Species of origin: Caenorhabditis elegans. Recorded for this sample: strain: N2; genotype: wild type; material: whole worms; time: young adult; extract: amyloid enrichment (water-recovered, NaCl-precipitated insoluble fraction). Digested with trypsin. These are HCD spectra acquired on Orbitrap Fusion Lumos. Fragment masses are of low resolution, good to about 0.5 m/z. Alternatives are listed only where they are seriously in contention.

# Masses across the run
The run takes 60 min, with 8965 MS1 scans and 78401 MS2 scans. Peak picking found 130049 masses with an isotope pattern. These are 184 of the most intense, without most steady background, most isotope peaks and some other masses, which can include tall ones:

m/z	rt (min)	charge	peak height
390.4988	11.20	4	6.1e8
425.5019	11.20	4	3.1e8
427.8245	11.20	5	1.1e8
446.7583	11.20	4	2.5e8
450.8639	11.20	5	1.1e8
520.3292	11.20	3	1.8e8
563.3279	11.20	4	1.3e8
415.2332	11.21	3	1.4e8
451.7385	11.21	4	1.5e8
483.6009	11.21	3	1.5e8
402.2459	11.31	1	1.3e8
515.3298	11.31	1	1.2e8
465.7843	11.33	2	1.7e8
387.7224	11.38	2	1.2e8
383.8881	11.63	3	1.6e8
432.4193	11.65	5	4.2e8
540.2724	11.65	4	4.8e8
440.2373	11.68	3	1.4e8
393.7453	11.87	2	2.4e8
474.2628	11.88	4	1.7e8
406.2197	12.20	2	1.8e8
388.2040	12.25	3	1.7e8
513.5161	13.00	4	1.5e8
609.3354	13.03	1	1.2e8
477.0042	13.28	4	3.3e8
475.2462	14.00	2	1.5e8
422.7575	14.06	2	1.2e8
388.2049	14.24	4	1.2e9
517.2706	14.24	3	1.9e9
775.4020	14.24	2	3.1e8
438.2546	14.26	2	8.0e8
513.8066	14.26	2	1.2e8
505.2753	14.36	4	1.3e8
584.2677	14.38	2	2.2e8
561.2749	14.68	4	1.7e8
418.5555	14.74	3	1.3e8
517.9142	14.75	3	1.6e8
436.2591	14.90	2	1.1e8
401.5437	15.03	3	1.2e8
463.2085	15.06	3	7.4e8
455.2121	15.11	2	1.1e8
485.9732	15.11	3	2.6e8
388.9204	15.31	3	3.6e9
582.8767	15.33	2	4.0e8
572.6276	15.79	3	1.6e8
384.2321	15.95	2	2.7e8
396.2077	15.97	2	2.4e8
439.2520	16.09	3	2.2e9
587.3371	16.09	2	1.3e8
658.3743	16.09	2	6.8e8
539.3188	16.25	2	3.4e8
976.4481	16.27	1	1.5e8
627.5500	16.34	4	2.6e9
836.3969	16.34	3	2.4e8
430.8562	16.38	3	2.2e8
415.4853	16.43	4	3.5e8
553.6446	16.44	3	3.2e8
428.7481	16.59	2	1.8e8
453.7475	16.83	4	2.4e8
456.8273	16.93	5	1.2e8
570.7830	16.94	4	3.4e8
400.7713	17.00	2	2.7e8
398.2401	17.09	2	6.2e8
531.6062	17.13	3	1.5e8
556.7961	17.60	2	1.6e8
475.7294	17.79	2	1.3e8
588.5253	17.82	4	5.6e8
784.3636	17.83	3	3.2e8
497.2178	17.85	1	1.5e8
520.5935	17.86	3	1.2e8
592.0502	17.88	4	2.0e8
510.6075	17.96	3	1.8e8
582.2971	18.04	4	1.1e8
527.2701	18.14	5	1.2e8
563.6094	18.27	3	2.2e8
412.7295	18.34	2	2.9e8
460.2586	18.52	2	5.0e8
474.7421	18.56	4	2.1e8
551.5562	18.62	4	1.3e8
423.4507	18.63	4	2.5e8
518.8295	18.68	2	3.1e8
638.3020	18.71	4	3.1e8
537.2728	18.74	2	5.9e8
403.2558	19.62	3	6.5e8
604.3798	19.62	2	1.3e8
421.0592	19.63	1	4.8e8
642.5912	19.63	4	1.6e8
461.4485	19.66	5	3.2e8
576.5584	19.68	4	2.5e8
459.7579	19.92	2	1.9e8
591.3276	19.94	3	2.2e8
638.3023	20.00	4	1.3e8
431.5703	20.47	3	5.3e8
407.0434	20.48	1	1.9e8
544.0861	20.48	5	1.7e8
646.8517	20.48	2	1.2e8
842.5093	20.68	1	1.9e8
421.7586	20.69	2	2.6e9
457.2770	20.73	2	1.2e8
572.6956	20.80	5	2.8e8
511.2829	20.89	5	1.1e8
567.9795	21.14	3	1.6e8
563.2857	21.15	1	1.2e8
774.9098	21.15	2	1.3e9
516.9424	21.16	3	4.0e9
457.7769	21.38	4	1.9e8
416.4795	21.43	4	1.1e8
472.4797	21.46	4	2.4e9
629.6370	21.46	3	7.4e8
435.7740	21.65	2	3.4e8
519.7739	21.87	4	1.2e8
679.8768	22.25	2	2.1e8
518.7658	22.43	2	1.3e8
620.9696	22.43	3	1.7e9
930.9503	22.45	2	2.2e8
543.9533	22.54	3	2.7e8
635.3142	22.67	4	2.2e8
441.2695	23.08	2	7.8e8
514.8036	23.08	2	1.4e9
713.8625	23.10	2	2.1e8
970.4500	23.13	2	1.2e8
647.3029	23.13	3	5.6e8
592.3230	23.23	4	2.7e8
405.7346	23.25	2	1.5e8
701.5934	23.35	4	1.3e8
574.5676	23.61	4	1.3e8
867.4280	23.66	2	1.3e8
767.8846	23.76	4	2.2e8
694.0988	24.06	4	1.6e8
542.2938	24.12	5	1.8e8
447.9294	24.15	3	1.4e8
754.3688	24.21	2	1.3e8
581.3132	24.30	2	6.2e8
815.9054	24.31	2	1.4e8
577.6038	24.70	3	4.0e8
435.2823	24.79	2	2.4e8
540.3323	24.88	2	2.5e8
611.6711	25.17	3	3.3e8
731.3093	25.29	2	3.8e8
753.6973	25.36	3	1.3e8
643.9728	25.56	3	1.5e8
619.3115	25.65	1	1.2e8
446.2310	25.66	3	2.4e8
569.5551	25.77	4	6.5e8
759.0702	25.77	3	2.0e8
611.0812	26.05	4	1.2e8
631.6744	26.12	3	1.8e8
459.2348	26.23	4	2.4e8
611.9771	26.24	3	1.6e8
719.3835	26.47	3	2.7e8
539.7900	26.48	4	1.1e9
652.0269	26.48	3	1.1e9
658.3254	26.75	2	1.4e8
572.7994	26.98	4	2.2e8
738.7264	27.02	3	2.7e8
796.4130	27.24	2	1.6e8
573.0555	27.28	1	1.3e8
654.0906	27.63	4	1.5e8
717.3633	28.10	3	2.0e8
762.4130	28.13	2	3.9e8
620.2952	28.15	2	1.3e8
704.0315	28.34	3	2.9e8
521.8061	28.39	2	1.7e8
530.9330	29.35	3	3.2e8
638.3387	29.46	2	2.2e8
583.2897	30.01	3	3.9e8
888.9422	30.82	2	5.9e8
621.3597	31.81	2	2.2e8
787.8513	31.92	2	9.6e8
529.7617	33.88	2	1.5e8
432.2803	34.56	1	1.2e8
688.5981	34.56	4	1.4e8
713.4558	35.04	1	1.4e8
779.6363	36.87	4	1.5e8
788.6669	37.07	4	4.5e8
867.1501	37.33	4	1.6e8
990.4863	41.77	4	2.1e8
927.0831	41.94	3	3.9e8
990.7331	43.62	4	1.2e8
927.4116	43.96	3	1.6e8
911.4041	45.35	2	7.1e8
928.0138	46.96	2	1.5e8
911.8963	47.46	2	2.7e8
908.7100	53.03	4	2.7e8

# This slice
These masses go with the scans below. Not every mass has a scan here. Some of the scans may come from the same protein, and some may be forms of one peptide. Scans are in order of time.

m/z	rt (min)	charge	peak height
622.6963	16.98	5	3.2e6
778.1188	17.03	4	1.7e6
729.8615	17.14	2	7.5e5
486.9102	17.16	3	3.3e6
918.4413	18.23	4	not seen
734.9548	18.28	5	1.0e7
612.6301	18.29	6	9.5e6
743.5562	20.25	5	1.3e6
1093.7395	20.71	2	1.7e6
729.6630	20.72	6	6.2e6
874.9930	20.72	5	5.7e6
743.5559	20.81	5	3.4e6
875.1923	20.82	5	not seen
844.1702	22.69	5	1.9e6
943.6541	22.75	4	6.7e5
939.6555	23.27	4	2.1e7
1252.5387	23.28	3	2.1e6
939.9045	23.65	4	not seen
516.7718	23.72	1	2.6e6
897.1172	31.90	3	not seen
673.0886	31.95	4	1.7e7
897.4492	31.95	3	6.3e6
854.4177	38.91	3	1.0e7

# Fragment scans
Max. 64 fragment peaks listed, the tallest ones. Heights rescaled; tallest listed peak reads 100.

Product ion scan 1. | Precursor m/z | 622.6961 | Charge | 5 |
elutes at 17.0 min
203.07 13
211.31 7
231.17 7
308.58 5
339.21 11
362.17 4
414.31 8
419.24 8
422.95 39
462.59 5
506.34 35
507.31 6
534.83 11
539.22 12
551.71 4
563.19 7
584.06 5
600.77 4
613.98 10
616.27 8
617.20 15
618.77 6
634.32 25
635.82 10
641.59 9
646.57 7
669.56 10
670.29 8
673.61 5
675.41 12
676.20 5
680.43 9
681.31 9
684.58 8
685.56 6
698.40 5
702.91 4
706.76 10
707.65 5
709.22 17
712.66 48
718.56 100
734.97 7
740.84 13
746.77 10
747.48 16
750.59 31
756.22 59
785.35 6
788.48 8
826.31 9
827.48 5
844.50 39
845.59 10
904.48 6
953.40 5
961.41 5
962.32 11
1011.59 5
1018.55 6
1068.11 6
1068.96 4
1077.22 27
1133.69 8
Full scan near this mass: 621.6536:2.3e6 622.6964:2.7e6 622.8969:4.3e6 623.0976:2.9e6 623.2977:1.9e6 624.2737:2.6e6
Peptide: MVDSKHPEYDHEKPDQSEIPLQSGTNK
Chance of being right: 99%
From: Protein unc-87 (unc-87, P37806)
Annotation: 203.07 [a2], 231.17 [b2], 362.17 [y3], 419.24 [y4], 422.95 [y8(2+)], 506.34 [y5], 507.31 [y5 M+1], 616.27 [y6-H2O], 634.32 [y6], 670.29 [b11(2+) or a6], 675.41 [y18(3+) or b17(3+)], 680.43 [b6-H2O], 681.31 [b6-NH3], 698.40 [b6], 709.22 [y13(2+)], 718.56 [b18(3+)], 734.97 [b12(2+)], 747.48 [y7], 756.22 [b19(3+)], 788.48 [b20(3+)], 826.31 [b21(3+) or y8-H2O], 844.50 [y8], 845.59 [y8 M+1], 1068.11 [b18-H2O(2+)], 1077.22 [b18(2+)], 1133.69 [b19(2+)]

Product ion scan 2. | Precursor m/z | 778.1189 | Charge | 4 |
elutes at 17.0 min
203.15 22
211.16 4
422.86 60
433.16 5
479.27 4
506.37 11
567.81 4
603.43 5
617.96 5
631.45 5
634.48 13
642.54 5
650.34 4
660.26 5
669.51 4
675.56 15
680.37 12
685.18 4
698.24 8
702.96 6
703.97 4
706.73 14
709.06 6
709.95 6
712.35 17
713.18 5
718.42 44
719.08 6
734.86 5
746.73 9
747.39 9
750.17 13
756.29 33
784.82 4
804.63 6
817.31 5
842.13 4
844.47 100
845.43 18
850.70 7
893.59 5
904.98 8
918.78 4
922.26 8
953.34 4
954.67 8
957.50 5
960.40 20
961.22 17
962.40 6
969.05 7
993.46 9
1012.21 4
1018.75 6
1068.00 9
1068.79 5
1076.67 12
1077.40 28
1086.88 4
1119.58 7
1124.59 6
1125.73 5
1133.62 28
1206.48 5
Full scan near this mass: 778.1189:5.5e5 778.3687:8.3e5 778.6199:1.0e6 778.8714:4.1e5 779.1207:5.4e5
The same neutral mass as scan 1, in a different charge state and at about the same time. Recurring here: scan 1's b19(2+), b19(3+), y5, y6, y7, y8, y8(2+) and y13(2+).
Peptide: MVDSKHPEYDHEKPDQSEIPLQSGTNK
Chance of being right: 99%
From: Protein unc-87 (unc-87, P37806)
Annotation: 203.15 [a2], 422.86 [y8(2+)], 433.16 [b4], 479.27 [y9(2+)], 506.37 [y5], 634.48 [y6], 680.37 [b6-H2O], 698.24 [b6], 709.06 [y13(2+)], 718.42 [b18(3+)], 734.86 [b12(2+)], 747.39 [y7], 756.29 [b19(3+)], 844.47 [y8], 845.43 [y8 M+1], 904.98 [b15(2+)], 957.50 [y9], 969.05 [b16(2+)], 993.46 [y26(3+)], 1012.21 [y18(2+)], 1068.00 [b18-H2O(2+)], 1077.40 [b18(2+)], 1133.62 [b19(2+)]

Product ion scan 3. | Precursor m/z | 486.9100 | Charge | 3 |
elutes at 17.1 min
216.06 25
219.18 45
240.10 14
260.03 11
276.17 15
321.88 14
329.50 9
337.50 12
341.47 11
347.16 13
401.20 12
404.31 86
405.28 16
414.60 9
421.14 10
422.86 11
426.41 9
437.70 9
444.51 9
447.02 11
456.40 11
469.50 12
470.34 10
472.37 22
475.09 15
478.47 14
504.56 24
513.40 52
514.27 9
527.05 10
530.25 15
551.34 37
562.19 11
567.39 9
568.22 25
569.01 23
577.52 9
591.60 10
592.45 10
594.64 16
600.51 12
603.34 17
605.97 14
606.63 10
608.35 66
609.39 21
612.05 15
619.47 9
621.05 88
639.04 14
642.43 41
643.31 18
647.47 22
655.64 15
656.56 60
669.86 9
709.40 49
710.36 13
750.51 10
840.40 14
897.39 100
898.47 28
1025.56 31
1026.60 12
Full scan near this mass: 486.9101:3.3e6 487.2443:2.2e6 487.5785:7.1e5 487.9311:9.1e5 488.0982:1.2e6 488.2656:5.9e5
Peptide: FASQKGMTGFGTAR
Chance of being right: 99%
From: Protein unc-87 (unc-87, P37806)
Annotation: 219.18 [b2], 276.17 [y5(2+)], 347.16 [y3], 404.31 [y4], 405.28 [y4 M+1], 426.41 [b8(2+)], 513.40 [y10(2+)], 551.34 [y5], 577.52 [y11(2+)], 608.35 [y6], 609.39 [y6 M+1], 621.05 [y12(2+)], 656.56 [y13(2+)], 709.40 [y7], 710.36 [y7 M+1], 840.40 [y8], 897.39 [y9], 898.47 [y9 M+1], 1025.56 [y10], 1026.60 [y10 M+1]

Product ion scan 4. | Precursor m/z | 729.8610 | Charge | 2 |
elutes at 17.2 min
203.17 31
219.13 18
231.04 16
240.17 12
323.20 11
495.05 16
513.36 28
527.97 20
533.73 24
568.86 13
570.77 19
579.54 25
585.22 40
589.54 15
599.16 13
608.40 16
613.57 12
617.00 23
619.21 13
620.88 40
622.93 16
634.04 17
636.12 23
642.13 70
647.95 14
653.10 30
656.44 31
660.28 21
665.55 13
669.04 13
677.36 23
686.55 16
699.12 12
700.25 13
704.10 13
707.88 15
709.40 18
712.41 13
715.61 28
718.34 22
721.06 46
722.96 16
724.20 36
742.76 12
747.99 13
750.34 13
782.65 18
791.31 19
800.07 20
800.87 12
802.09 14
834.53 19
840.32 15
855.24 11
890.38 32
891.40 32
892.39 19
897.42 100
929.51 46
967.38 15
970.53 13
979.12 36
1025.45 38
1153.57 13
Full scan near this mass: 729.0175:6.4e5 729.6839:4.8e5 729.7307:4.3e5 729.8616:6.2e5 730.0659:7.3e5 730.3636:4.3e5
Same neutral mass as scan 3, in a different charge state and at about the same time. Recurring here: scan 3's y6, y7, y8, y9, y10, y10(2+), y12(2+) and y13(2+).
Peptide: FASQKGMTGFGTAR
Chance of being right: 99%
From: Protein unc-87 (unc-87, P37806)
Annotation: 219.13 [b2], 513.36 [y10(2+)], 608.40 [y6], 619.21 [b6], 620.88 [y12(2+)], 656.44 [y13(2+)], 709.40 [y7], 721.06 [precursor-H2O(2+)], 750.34 [b7], 840.32 [y8], 890.38 [b9-H2O], 897.42 [y9], 1025.45 [y10], 1153.57 [y11]

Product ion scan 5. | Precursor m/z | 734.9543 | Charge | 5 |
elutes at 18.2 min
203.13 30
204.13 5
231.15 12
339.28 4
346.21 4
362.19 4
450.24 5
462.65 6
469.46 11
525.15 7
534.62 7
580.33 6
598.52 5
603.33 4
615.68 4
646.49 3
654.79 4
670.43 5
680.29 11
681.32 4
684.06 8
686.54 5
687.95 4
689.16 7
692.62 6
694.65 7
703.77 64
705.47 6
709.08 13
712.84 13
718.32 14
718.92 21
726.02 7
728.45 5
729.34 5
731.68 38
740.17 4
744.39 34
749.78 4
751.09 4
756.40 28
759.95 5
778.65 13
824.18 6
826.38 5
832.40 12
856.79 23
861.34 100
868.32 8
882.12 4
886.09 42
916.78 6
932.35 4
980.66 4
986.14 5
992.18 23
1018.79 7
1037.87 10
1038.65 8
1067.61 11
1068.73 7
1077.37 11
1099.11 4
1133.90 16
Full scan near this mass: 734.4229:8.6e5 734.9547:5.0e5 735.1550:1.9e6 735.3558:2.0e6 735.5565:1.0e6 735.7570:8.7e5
Relative to scan 2, this peptide measures about 561.29 Da heavier. The peaks in common include that scan's b18(2+), b18(3+), b19(2+) and b19(3+). Shifted by that mass, divided by the ion's charge: scan 2's y5 to 1067.61 (y10 here), y8(2+) to 703.77 (y13(2+) here), y9(2+) to 759.95 (y14(2+) here).
Peptide: MVDSKHPEYDHEKPDQSEIPLQSGTNKFASQK
Chance of being right: 99%
From: Protein unc-87 (unc-87, P37806)
Annotation: 203.13 [a2], 231.15 [b2], 346.21 [b3], 362.19 [y3], 580.33 [y5], 680.29 [b6-H2O], 703.77 [y13(2+)], 718.32 [b18(3+)], 731.68 [precursor-H2O(5+)], 756.40 [b19(3+)], 759.95 [y14(2+)], 992.18 [y26(3+)], 1037.87 [y27(3+) or y19(2+)], 1067.61 [y10], 1068.73 [y10 M+1], 1077.37 [b18(2+)], 1133.90 [b19(2+)]

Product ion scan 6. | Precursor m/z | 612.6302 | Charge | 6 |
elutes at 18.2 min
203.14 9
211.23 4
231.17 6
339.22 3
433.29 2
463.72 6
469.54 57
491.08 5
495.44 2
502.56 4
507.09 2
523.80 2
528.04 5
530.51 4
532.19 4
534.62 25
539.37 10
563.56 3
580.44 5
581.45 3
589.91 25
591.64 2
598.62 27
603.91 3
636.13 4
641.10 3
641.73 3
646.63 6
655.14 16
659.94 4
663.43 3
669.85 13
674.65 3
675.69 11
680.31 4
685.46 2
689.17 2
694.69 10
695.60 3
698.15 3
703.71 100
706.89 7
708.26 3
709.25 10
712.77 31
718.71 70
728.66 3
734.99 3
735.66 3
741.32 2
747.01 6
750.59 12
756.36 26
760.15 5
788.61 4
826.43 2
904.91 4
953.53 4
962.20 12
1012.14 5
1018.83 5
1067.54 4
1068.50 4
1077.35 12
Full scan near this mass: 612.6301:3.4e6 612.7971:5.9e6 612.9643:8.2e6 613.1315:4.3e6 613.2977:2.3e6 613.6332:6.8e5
The same neutral mass as scan 5, in a different charge state and at about the same time. The peaks in common include that scan's b2, b18(2+), b18(3+), b19(3+), y5, y10 and y13(2+).
Peptide: MVDSKHPEYDHEKPDQSEIPLQSGTNKFASQK
Chance of being right: 99%
From: Protein unc-87 (unc-87, P37806)
Annotation: 203.14 [a2], 231.17 [b2], 534.62 [y10(2+)], 580.44 [y5], 598.62 [y11(2+)], 655.14 [y12(2+)], 675.69 [b17(3+)], 680.31 [b6-H2O], 703.71 [y13(2+)], 708.26 [y6], 718.71 [b18(3+)], 756.36 [b19(3+)], 1067.54 [y10], 1077.35 [b18(2+)]

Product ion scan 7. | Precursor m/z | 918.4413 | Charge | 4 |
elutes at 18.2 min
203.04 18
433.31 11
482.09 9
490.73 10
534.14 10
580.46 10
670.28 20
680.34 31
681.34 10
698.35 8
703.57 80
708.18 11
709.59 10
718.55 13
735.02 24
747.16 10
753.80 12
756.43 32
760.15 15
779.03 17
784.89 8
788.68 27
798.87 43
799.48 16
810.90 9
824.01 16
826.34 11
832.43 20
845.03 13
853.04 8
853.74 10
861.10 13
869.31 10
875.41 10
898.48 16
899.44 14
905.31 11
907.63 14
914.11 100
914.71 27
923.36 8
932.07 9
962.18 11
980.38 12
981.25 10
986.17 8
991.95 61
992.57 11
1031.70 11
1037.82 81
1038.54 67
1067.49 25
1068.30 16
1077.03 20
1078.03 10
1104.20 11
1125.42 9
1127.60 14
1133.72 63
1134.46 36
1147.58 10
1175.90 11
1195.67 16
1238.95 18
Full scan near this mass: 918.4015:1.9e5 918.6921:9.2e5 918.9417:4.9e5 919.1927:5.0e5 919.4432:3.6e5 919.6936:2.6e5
The same neutral mass as scan 5, in a different charge state and at about the same time. The peaks in common include that scan's b18(3+), b19(2+), b19(3+), y5, y10, y13(2+), y14(2+) and y26(3+).
Peptide: MVDSKHPEYDHEKPDQSEIPLQSGTNKFASQK
Chance of being right: 99%
From: Protein unc-87 (unc-87, P37806)
Annotation: 203.04 [a2], 433.31 [y4 or b4], 490.73 [y9(2+)], 580.46 [y5], 670.28 [b11(2+) or a6], 680.34 [b6-H2O], 698.35 [b6], 703.57 [y13(2+)], 718.55 [b18(3+)], 735.02 [b12(2+) or y20(3+)], 756.43 [b19(3+)], 760.15 [y14(2+)], 788.68 [b20(3+)], 798.87 [b13(2+)], 824.01 [y22(3+)], 826.34 [b21(3+)], 914.11 [precursor-H2O(4+)], 932.07 [y17(2+)], 980.38 [y9], 991.95 [y26(3+)], 1037.82 [y27(3+) or y19(2+)], 1067.49 [y10], 1068.30 [y10 M+1], 1077.03 [b18(2+)], 1133.72 [b19(2+)], 1175.90 [b31(3+)], 1195.67 [y11], 1238.95 [b21(2+)]

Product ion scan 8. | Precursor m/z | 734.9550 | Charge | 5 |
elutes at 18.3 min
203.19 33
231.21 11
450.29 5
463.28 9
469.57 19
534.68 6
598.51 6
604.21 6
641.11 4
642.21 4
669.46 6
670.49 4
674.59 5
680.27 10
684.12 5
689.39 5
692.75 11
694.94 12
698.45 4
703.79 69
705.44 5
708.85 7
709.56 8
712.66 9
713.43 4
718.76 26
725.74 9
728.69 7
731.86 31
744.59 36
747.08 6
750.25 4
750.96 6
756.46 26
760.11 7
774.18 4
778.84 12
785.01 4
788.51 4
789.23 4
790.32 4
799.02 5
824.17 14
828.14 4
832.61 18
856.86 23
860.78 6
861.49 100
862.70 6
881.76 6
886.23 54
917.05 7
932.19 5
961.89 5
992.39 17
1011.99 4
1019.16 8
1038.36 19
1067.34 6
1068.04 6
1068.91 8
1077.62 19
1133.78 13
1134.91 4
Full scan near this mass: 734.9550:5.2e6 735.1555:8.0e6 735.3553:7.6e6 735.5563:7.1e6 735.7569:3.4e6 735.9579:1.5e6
Same neutral mass as scan 6, at another charge and at about the same time. Recurring here: that scan's b2, b18(3+), b19(3+) and y13(2+).
Peptide: MVDSKHPEYDHEKPDQSEIPLQSGTNKFASQK
Chance of being right: 90%
From: Protein unc-87 (unc-87, P37806)
Annotation: 203.19 [a2], 231.21 [b2], 680.27 [b6-H2O], 692.75 [y19(3+)], 698.45 [b6], 703.79 [y13(2+)], 718.76 [b18(3+)], 756.46 [b19(3+)], 760.11 [y14(2+)], 799.02 [b13(2+)], 824.17 [y22(3+) or y15(2+)], 932.19 [y17(2+)], 1038.36 [y19(2+)], 1133.78 [b19(2+)]

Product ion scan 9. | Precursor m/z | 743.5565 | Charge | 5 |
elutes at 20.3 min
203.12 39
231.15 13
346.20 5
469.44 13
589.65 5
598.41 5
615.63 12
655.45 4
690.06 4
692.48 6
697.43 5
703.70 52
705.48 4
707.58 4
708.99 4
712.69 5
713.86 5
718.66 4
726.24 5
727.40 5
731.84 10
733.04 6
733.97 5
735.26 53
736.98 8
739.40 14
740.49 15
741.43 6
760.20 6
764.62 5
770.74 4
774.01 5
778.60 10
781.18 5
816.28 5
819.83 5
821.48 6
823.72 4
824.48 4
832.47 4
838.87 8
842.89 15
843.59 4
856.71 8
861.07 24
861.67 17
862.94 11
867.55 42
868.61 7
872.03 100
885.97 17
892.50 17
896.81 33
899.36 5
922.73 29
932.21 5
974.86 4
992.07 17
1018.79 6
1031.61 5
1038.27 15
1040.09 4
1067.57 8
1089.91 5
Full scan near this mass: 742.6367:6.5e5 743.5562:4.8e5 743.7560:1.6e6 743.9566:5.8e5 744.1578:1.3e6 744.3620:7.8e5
Peptide: no peptide assigned

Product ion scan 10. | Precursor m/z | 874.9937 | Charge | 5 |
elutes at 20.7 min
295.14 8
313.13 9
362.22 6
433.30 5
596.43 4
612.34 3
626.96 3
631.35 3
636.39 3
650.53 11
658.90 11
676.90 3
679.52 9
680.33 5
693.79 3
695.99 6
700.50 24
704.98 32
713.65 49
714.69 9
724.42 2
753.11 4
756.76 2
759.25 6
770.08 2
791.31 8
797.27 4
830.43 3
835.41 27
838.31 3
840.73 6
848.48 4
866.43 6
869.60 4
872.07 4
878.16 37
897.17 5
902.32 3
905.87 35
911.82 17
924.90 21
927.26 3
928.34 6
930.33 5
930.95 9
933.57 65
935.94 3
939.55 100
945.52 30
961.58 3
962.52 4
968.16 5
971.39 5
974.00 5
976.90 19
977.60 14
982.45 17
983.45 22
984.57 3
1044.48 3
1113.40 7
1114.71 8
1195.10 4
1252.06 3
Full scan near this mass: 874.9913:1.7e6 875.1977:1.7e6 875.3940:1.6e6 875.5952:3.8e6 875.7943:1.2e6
Peptide: RETTKMVDSNHPDYSHEC[+57.0215]SIDQTTIPSQMGSNQYASQK
Chance of being right: 90%
From: Protein unc-87 (unc-87, P37806)
Annotation: 362.22 [y3], 433.30 [y4], 596.43 [y5], 650.53 [b11(2+)], 713.65 [y13(2+)], 724.42 [y6], 835.41 [b21(3+)], 838.31 [y7], 878.16 [b22(3+)], 911.82 [b23(3+)], 933.57 [a8], 945.52 [b24(3+)], 961.58 [b8], 982.45 [y9], 1113.40 [y10], 1252.06 [b21(2+)]

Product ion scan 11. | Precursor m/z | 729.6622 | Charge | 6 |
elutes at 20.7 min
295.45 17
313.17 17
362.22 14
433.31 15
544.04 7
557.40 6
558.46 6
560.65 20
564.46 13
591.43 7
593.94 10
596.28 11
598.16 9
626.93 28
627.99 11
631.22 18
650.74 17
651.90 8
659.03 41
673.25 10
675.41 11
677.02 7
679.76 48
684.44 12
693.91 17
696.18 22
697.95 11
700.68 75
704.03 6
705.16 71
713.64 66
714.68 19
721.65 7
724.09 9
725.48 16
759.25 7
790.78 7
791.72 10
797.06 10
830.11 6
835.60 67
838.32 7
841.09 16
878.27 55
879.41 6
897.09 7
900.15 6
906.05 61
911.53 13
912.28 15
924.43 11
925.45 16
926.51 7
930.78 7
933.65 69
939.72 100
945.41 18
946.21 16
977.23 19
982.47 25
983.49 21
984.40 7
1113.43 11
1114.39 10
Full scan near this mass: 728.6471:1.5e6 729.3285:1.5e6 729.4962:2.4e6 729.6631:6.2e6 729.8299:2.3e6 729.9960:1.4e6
Peptide: RETTKMVDSNHPDYSHEC[+57.0215]SIDQTTIPSQMGSNQYASQK isolated at M+2
Chance of being right: 80%
Not ruled out: RETTKMVDSN[+0.9840]HPDYSHEC[+57.0215]SIDQTTIPSQMGSNQYASQK isolated at M+1 (10%)
From: Protein unc-87 (unc-87, P37806)
Annotation (top candidate): 362.22 [y3], 433.31 [y4], 557.40 [y10(2+)], 596.28 [y5], 713.64 [y13(2+)], 838.32 [y7], 911.53 [b23(3+)], 925.45 [y8], 926.51 [y8 M+1], 945.41 [b24(3+)], 982.47 [y9], 1113.43 [y10], 1114.39 [y10 M+1]

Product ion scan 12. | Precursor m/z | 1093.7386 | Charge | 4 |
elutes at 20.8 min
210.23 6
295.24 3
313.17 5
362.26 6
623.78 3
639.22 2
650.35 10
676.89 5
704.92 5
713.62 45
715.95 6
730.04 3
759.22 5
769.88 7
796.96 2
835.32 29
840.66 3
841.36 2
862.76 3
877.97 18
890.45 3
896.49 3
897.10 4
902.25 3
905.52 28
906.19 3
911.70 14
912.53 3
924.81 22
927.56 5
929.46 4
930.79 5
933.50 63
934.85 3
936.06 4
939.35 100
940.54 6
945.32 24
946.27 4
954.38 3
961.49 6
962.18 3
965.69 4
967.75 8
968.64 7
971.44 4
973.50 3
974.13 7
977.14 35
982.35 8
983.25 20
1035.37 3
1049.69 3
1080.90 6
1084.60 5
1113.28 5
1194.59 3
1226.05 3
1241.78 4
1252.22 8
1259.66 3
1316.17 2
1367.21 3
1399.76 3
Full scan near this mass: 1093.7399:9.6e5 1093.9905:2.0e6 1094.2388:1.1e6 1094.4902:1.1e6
Peptide: RETTKMVDSNHPDYSHEC[+57.0215]SIDQTTIPSQMGSNQYASQK isolated at M+1
Chance of being right: 85%
From: Protein unc-87 (unc-87, P37806)
Annotation: 362.26 [y3], 650.35 [b11(2+)], 713.62 [y13(2+)], 835.32 [b21(3+)], 877.97 [b22(3+)], 905.52 [b23-H2O(3+)], 911.70 [b23(3+)], 933.50 [a8], 939.35 [b24-H2O(3+)], 945.32 [b24(3+)], 961.49 [b8], 977.14 [b25-H2O(3+) or b25-NH3(3+)], 982.35 [y9], 1194.59 [b20(2+)], 1252.22 [b21(2+)], 1316.17 [b22(2+)]

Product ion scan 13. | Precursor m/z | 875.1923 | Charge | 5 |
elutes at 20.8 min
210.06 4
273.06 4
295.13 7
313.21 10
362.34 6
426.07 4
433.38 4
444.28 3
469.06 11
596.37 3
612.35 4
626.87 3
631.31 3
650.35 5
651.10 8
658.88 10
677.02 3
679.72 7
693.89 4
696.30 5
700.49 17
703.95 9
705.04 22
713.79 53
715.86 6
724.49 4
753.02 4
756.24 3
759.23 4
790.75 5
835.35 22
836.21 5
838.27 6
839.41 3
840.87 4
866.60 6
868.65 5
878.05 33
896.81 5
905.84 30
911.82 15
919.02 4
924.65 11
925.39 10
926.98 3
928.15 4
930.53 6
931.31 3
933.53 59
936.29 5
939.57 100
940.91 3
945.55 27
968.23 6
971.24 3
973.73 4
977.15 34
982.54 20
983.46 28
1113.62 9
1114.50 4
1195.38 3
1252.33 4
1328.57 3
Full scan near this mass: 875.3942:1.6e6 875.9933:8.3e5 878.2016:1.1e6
Peptide: RETTKMVDSNHPDYSHEC[+57.0215]SIDQTTIPSQMGSNQYASQK isolated at M+1
Chance of being right: 80%
Not ruled out: RETTKMVDSNHPDYSHEC[+57.0215]SIDQTTIPSQMGSN[+0.9840]QYASQK (5%)
From: Protein unc-87 (unc-87, P37806)
Annotation (top candidate): 362.34 [y3], 433.38 [y4], 596.37 [y5], 650.35 [b11(2+)], 713.79 [y13(2+)], 724.49 [y6], 835.35 [b21(3+)], 878.05 [b22(3+)], 911.82 [b23(3+)], 925.39 [y8], 933.53 [a8], 945.55 [b24(3+)], 982.54 [y9], 1113.62 [y10], 1114.50 [y10 M+1], 1252.33 [b21(2+)], 1328.57 [y12]

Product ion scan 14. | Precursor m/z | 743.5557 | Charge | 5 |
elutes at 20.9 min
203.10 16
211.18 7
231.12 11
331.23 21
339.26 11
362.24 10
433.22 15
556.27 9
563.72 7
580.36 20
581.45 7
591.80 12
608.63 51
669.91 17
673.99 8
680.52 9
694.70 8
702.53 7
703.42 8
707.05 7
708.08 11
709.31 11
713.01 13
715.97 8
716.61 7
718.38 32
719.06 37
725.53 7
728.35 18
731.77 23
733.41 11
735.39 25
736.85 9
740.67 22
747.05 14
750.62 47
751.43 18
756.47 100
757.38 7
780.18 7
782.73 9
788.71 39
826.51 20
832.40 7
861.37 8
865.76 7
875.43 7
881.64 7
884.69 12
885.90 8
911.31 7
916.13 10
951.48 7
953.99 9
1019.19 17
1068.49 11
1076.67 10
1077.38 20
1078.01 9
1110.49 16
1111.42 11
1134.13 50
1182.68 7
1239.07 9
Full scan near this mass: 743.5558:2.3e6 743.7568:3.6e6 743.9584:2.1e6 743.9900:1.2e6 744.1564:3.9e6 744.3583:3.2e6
Peptide: MVDSKHPEYDHEKPDQSEIPLQSGTNK[+43.0058]FASQK
Chance of being right: 40%
From: Protein unc-87 (unc-87, P37806), if the peptide is right
Annotation: 203.10 [a2], 231.12 [b2], 362.24 [y3], 433.22 [y4 or b4], 580.36 [y5], 581.45 [y5 M+1], 707.05 [y19(3+)], 718.38 [b18(3+)], 733.41 [y6-H2O], 751.43 [y6], 756.47 [b19(3+)], 788.71 [b20(3+)], 953.99 [y17(2+)], 1077.38 [b18(2+)], 1110.49 [y10], 1111.42 [y10 M+1], 1239.07 [b21(2+)]

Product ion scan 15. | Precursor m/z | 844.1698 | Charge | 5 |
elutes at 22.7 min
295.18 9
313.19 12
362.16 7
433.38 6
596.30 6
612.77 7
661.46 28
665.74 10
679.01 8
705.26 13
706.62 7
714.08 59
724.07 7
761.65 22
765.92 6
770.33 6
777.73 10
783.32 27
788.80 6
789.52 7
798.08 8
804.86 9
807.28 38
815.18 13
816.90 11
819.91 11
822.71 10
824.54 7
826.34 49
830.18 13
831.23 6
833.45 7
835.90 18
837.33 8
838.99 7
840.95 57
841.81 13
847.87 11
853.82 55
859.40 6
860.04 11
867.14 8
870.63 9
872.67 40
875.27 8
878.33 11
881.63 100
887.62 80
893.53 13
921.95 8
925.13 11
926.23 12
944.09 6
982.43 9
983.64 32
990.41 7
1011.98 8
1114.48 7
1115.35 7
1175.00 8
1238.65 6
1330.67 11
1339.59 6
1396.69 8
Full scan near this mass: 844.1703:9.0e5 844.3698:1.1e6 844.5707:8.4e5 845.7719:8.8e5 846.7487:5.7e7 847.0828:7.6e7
Peptide: ETTKMVDSNHPDYSHEC[+57.0215]SIDQTTIPSQMGSN[+0.9840]QYASQK isolated at M+1
Chance of being right: 40%
Not ruled out: ETTKMVDSNHPDYSHEC[+57.0215]SIDQTTIPSQMGSNQ[+0.9840]YASQK isolated at M+1 (5%)
From: Protein unc-87 (unc-87, P37806), if the peptide is right
Annotation (top candidate): 362.16 [y3], 433.38 [y4], 596.30 [y5], 714.08 [y13(2+)], 770.33 [y14(2+)], 783.32 [b20(3+)], 926.23 [y8], 983.64 [y9], 1114.48 [y10]

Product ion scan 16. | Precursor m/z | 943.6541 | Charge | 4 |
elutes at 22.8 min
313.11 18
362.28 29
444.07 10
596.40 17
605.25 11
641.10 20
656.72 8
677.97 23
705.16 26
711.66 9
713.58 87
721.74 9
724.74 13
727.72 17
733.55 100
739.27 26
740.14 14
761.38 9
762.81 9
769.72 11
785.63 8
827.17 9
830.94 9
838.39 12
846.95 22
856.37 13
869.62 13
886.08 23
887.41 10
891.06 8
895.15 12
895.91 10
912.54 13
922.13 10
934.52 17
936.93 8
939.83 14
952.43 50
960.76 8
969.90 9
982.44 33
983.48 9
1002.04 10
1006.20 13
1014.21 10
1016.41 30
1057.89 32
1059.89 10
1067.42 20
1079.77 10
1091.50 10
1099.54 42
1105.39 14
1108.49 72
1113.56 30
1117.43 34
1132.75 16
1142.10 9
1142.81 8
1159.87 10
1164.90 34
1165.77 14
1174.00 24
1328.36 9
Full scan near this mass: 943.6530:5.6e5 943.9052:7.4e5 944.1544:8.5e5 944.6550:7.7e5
Compared with scan 10, the neutral mass is about 599.34 Da lighter. Recurring here: scan 10's y3, y5, y9, y10 and y13(2+). Shifted by that mass, divided by the ion's charge: that scan's b21(2+) to 952.43 (b16(2+) here).
Peptide: M[+15.9949]VDSNHPDYSHEC[+57.0215]SIDQTTIPSQMGSNQYASQK
Chance of being right: 90%
From: Protein unc-87 (unc-87, P37806)
Annotation: 362.28 [y3], 596.40 [y5], 713.58 [y13(2+)], 838.39 [y7 or b14(2+)], 895.15 [b15(2+)], 912.54 [b8], 952.43 [b16(2+)], 982.44 [y9], 983.48 [y9 M+1], 1016.41 [b17(2+)], 1057.89 [b18-H2O(2+)], 1108.49 [b19-H2O(2+) or y29(3+)], 1113.56 [y10], 1117.43 [b19(2+)], 1174.00 [b20(2+)]

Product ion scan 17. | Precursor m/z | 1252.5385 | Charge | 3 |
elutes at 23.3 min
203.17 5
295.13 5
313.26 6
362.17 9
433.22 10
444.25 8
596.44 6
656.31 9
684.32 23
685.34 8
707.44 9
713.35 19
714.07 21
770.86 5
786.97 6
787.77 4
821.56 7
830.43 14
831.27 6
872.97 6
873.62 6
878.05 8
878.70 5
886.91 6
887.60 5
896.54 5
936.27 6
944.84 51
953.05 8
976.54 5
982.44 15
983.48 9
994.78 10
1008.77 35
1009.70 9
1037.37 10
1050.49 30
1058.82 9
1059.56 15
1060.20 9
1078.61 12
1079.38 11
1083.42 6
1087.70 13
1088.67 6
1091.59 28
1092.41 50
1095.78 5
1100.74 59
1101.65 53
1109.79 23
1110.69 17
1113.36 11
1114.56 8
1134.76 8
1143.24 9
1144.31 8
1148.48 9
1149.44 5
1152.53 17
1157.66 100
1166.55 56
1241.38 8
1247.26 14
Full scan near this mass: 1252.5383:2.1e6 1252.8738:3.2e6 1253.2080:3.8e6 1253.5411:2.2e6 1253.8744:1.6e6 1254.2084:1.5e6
Compared with scan 16, this peptide measures about 15.99 Da lighter. The peaks in common include scan 16's y3, y5, y9, y10 and y13(2+). Shifted by that mass, divided by the ion's charge: scan 16's b8 to 896.54, b15(2+) to 886.91, b17(2+) to 1008.77, b19(2+) to 1109.79.
Peptide: MVDSNHPDYSHEC[+57.0215]SIDQTTIPSQMGSNQYASQK
Chance of being right: 99%
From: Protein unc-87 (unc-87, P37806)
Annotation: 203.17 [a2], 362.17 [y3], 433.22 [y4 or b4], 596.44 [y5], 656.31 [a6], 684.32 [b6], 685.34 [b6 M+1], 713.35 [y13(2+)], 786.97 [b13(2+)], 830.43 [b14(2+)], 886.91 [b15(2+)], 896.54 [b8], 944.84 [b16(2+) or b25(3+)], 982.44 [y9], 983.48 [y9 M+1], 1008.77 [b17(2+)], 1058.82 [b18(2+)], 1092.41 [y20(2+)], 1100.74 [b19-H2O(2+)], 1109.79 [b19(2+)], 1113.36 [y10], 1241.38 [y11]

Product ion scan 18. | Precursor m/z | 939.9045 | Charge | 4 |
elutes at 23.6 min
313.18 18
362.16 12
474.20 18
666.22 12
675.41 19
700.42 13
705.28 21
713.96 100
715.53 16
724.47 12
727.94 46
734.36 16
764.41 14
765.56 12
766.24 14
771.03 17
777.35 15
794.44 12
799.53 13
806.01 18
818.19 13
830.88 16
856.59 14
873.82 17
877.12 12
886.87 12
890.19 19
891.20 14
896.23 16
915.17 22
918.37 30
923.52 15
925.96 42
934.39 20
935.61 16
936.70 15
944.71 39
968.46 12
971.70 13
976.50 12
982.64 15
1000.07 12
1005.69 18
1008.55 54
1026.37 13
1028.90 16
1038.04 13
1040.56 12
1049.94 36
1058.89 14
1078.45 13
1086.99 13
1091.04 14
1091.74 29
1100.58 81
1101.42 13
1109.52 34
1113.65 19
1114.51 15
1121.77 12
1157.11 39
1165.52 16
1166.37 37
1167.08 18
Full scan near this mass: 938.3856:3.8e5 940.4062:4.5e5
Peptide: MVDSNHPDYSHEC[+57.0215]SIDQTTIPSQMGSN[+0.9840]QYASQK
Chance of being right: 35%
Not ruled out: MVDSNHPDYSHEC[+57.0215]SIDQTTIPSQMGSNQYASQK isolated at M+1 (20%); MVDSNHPDYSHEC[+57.0215]SIDQTTIPSQ[+0.9840]MGSNQYASQK (20%)
From: Protein unc-87 (unc-87, P37806), if the peptide is right
Annotation (top candidate): 362.16 [y3], 666.22 [b6-H2O], 713.96 [y13(2+)], 724.47 [y6], 886.87 [b15(2+)], 896.23 [b8], 944.71 [b16(2+) or b25(3+)], 1008.55 [b17(2+)], 1049.94 [y19(2+) or b18-H2O(2+)], 1058.89 [b18(2+)], 1100.58 [b19-H2O(2+)], 1109.52 [b19(2+)], 1157.11 [b20-H2O(2+)], 1166.37 [b20(2+)]

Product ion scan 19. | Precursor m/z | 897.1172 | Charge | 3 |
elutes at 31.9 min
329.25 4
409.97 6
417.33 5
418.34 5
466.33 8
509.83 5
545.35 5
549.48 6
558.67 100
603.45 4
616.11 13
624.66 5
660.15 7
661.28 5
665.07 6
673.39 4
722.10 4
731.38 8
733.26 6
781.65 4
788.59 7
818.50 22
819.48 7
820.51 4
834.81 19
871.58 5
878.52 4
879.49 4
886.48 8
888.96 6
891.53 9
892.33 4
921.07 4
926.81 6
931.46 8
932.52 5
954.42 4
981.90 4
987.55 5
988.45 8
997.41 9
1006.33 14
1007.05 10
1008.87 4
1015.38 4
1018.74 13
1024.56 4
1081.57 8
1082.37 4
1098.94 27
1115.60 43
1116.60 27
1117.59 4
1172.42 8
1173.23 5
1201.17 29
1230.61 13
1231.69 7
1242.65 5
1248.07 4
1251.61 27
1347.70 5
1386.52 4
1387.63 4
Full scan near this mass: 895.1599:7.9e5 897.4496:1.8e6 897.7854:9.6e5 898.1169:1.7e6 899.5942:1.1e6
Peptide: GMTGFGQPRWEVLDPSISWQNRK
Chance of being right: 99%
From: Protein unc-87 (unc-87, P37806)
Annotation: 417.33 [y3], 466.33 [y7(2+)], 509.83 [y8(2+)], 545.35 [y4], 558.67 [y9(2+)], 616.11 [y10(2+) or b11-NH3(2+)], 731.38 [y5], 818.50 [y6], 819.48 [y6 M+1], 834.81 [y21(3+)], 879.49 [y14(2+)], 931.46 [y7], 1006.33 [y16(2+)], 1098.94 [y18(2+)], 1115.60 [y9], 1116.60 [y9 M+1], 1230.61 [y10], 1231.69 [y10 M+1], 1251.61 [y21(2+)]

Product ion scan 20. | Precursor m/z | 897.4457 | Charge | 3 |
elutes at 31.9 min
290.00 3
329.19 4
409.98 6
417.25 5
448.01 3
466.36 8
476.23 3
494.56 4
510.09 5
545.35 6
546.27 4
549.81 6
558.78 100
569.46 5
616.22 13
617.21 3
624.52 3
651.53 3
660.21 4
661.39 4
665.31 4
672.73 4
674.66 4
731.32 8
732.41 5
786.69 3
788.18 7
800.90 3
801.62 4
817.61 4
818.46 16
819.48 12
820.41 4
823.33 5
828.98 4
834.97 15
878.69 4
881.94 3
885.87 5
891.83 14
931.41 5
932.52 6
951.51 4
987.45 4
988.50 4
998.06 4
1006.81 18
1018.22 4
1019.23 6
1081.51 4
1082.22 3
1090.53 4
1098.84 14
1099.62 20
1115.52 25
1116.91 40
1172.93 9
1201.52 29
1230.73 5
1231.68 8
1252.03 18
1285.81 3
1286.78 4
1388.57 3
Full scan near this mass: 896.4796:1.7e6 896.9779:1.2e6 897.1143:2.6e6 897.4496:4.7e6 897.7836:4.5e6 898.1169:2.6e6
Peptide: GMTGFGQPRWEVLDPSISWQN[+0.9840]RK
Chance of being right: 45%
Not ruled out: GMTGFGQPRWEVLDPSISWQ[+0.9840]NRK (35%)
From: Protein unc-87 (unc-87, P37806), if the peptide is right
Annotation (top candidate): 329.19 [b4-H2O], 476.23 [b5-H2O], 558.78 [y9(2+)], 616.22 [y10(2+) or b11-NH3(2+)], 624.52 [b11(2+)], 661.39 [b7-H2O], 788.18 [b14(2+)], 819.48 [y6], 820.41 [y6 M+1], 834.97 [y21(3+)], 891.83 [precursor-H2O(3+)], 1006.81 [y16(2+)], 1172.93 [y19(2+)], 1201.52 [y20(2+)], 1231.68 [y10], 1252.03 [y21(2+)]

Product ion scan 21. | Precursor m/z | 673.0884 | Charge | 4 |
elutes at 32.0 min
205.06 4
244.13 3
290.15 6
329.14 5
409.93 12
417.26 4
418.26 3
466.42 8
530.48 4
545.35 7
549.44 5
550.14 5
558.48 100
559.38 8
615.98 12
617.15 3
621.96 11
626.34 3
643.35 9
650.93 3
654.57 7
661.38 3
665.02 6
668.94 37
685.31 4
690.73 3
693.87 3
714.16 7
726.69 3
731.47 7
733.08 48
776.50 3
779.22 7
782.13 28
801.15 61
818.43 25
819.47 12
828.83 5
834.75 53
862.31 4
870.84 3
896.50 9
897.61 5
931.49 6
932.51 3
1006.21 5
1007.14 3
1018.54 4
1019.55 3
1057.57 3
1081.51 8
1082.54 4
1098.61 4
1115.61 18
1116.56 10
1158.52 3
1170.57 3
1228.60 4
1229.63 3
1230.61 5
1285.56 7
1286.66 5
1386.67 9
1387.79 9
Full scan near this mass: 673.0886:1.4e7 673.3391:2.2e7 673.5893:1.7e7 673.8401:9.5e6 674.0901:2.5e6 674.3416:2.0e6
The same neutral mass as scan 19, at another charge and at about the same time. The peaks in common include that scan's y5, y6, y7, y9, y9(2+), y10, y16(2+) and y21(3+).
Peptide: GMTGFGQPRWEVLDPSISWQNRK
Chance of being right: 99%
From: Protein unc-87 (unc-87, P37806)
Annotation: 290.15 [b3], 329.14 [b4-H2O], 409.93 [y6(2+)], 417.26 [y3], 545.35 [y4], 558.48 [y9(2+)], 615.98 [y10(2+) or b11-NH3(2+)], 661.38 [b7-H2O], 668.94 [precursor-H2O(4+)], 731.47 [y5], 733.08 [y18(3+)], 776.50 [b8], 782.13 [y19(3+)], 801.15 [y20(3+)], 818.43 [y6], 819.47 [y6 M+1], 834.75 [y21(3+)], 931.49 [y7], 1006.21 [y16(2+)], 1018.54 [y8], 1019.55 [y8 M+1], 1115.61 [y9], 1116.56 [y9 M+1], 1230.61 [y10]

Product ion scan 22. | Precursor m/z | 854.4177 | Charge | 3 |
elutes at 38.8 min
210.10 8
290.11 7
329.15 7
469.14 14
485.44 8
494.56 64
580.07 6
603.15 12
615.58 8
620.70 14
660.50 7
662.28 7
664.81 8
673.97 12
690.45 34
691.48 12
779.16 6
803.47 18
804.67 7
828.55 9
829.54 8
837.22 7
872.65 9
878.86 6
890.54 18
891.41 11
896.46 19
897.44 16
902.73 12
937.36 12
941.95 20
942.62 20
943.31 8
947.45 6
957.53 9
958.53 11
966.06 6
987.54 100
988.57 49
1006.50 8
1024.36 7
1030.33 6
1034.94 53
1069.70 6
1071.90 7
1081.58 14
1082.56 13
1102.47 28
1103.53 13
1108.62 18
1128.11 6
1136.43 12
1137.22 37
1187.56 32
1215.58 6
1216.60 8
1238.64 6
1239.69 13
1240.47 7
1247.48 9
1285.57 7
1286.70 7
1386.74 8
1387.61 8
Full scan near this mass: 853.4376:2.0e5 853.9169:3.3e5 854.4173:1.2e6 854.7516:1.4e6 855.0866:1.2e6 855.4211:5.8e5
Relative to scan 21, this peptide measures about 128.09 Da lighter. Shared peaks include scan 21's b3. Shifted by that mass, divided by the ion's charge: that scan's y6 to 690.45 (y5 here), y7 to 803.47 (y6 here), y8 to 890.54 (y7 here), y9 to 987.54 (y8 here), y9(2+) to 494.56 (y8(2+) here).
Peptide: GMTGFGQPRWEVLDPSISWQNR
Chance of being right: 99%
From: Protein unc-87 (unc-87, P37806)
Annotation: 290.11 [b3], 329.15 [b4-H2O], 494.56 [y8(2+)], 662.28 [b7-NH3], 673.97 [b12(2+)], 690.45 [y5], 691.48 [y5 M+1], 803.47 [y6], 890.54 [y7], 891.41 [y7 M+1], 941.95 [y15(2+)], 987.54 [y8], 988.57 [y8 M+1], 1006.50 [y16(2+)], 1034.94 [y17(2+)], 1102.47 [y9], 1103.53 [y9 M+1], 1187.56 [y20(2+)], 1215.58 [y10], 1247.48 [b11]

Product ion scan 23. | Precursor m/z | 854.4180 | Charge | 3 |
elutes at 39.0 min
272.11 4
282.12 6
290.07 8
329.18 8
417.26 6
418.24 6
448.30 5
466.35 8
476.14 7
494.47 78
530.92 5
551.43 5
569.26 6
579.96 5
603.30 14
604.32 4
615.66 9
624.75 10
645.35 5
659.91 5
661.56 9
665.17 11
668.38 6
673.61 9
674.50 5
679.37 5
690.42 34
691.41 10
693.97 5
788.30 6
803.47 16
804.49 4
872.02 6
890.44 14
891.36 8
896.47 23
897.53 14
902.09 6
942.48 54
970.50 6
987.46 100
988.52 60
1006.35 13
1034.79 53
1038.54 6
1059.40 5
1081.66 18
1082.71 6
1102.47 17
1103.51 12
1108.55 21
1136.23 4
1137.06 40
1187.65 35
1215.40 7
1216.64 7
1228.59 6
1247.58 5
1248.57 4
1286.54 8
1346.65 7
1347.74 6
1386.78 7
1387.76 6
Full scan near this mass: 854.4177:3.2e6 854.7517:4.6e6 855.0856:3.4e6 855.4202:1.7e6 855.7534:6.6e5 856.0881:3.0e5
Same precursor as scan 22 and at about the same time. Recurring here: scan 22's y5, y6, y7, y8, y8(2+), y9, y16(2+) and y17(2+).
Peptide: GMTGFGQPRWEVLDPSISWQNR
Chance of being right: 99%
From: Protein unc-87 (unc-87, P37806)
Annotation: 290.07 [b3], 329.18 [b4-H2O], 417.26 [y3], 476.14 [b5-H2O], 494.47 [y8(2+)], 603.30 [y4], 604.32 [y4 M+1], 615.66 [b11-H2O(2+) or b11-NH3(2+)], 624.75 [b11(2+)], 673.61 [b12(2+)], 679.37 [b7], 690.42 [y5], 691.41 [y5 M+1], 803.47 [y6], 804.49 [y6 M+1], 890.44 [y7], 891.36 [y7 M+1], 970.50 [y8-NH3], 987.46 [y8], 988.52 [y8 M+1], 1006.35 [y16(2+)], 1034.79 [y17(2+)], 1102.47 [y9], 1103.51 [y9 M+1], 1108.55 [y18(2+)], 1137.06 [b20(2+) or y19(2+)], 1247.58 [b11], 1248.57 [b11 M+1], 1346.65 [b12], 1347.74 [b12 M+1]

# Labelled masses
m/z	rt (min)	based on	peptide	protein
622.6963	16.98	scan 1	MVDSKHPEYDHEKPDQSEIPLQSGTNK	unc-87
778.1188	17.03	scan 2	MVDSKHPEYDHEKPDQSEIPLQSGTNK	unc-87
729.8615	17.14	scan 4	FASQKGMTGFGTAR	unc-87
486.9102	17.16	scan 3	FASQKGMTGFGTAR	unc-87
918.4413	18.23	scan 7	MVDSKHPEYDHEKPDQSEIPLQSGTNKFASQK	unc-87
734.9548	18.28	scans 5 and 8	MVDSKHPEYDHEKPDQSEIPLQSGTNKFASQK	unc-87
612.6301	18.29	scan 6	MVDSKHPEYDHEKPDQSEIPLQSGTNKFASQK	unc-87
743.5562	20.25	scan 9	not assigned	-
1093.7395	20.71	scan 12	RETTKMVDSNHPDYSHEC[+57.0215]SIDQTTIPSQMGSNQYASQK isolated at M+1	unc-87
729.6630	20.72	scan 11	RETTKMVDSNHPDYSHEC[+57.0215]SIDQTTIPSQMGSNQYASQK isolated at M+2 (uncertain)	unc-87
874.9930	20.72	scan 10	RETTKMVDSNHPDYSHEC[+57.0215]SIDQTTIPSQMGSNQYASQK	unc-87
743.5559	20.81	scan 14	MVDSKHPEYDHEKPDQSEIPLQSGTNK[+43.0058]FASQK (only a guess)	unc-87, if the peptide is right
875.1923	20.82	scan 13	RETTKMVDSNHPDYSHEC[+57.0215]SIDQTTIPSQMGSNQYASQK isolated at M+1 (uncertain)	unc-87
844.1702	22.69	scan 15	ETTKMVDSNHPDYSHEC[+57.0215]SIDQTTIPSQMGSN[+0.9840]QYASQK isolated at M+1 (only a guess)	unc-87, if the peptide is right
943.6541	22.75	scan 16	M[+15.9949]VDSNHPDYSHEC[+57.0215]SIDQTTIPSQMGSNQYASQK	unc-87
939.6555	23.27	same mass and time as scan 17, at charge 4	MVDSNHPDYSHEC[+57.0215]SIDQTTIPSQMGSNQYASQK	unc-87
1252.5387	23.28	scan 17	MVDSNHPDYSHEC[+57.0215]SIDQTTIPSQMGSNQYASQK	unc-87
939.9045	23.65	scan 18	MVDSNHPDYSHEC[+57.0215]SIDQTTIPSQMGSN[+0.9840]QYASQK (only a guess)	unc-87, if the peptide is right
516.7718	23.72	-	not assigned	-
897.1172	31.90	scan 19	GMTGFGQPRWEVLDPSISWQNRK	unc-87
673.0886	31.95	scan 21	GMTGFGQPRWEVLDPSISWQNRK	unc-87
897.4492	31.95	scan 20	GMTGFGQPRWEVLDPSISWQN[+0.9840]RK (only a guess)	unc-87, if the peptide is right
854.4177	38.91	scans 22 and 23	GMTGFGQPRWEVLDPSISWQNR	unc-87

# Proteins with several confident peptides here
- Scans 1, 2, 3, 4, 5, 6, 7, 8, 10, 11, 12, 13, 16, 17, 19, 21, 22 and 23: 7 peptides of Protein unc-87 (unc-87, P37806). These scans cover residues 366-467 of its 565 residues. Scans 14, 15, 18 and 20 may belong here too.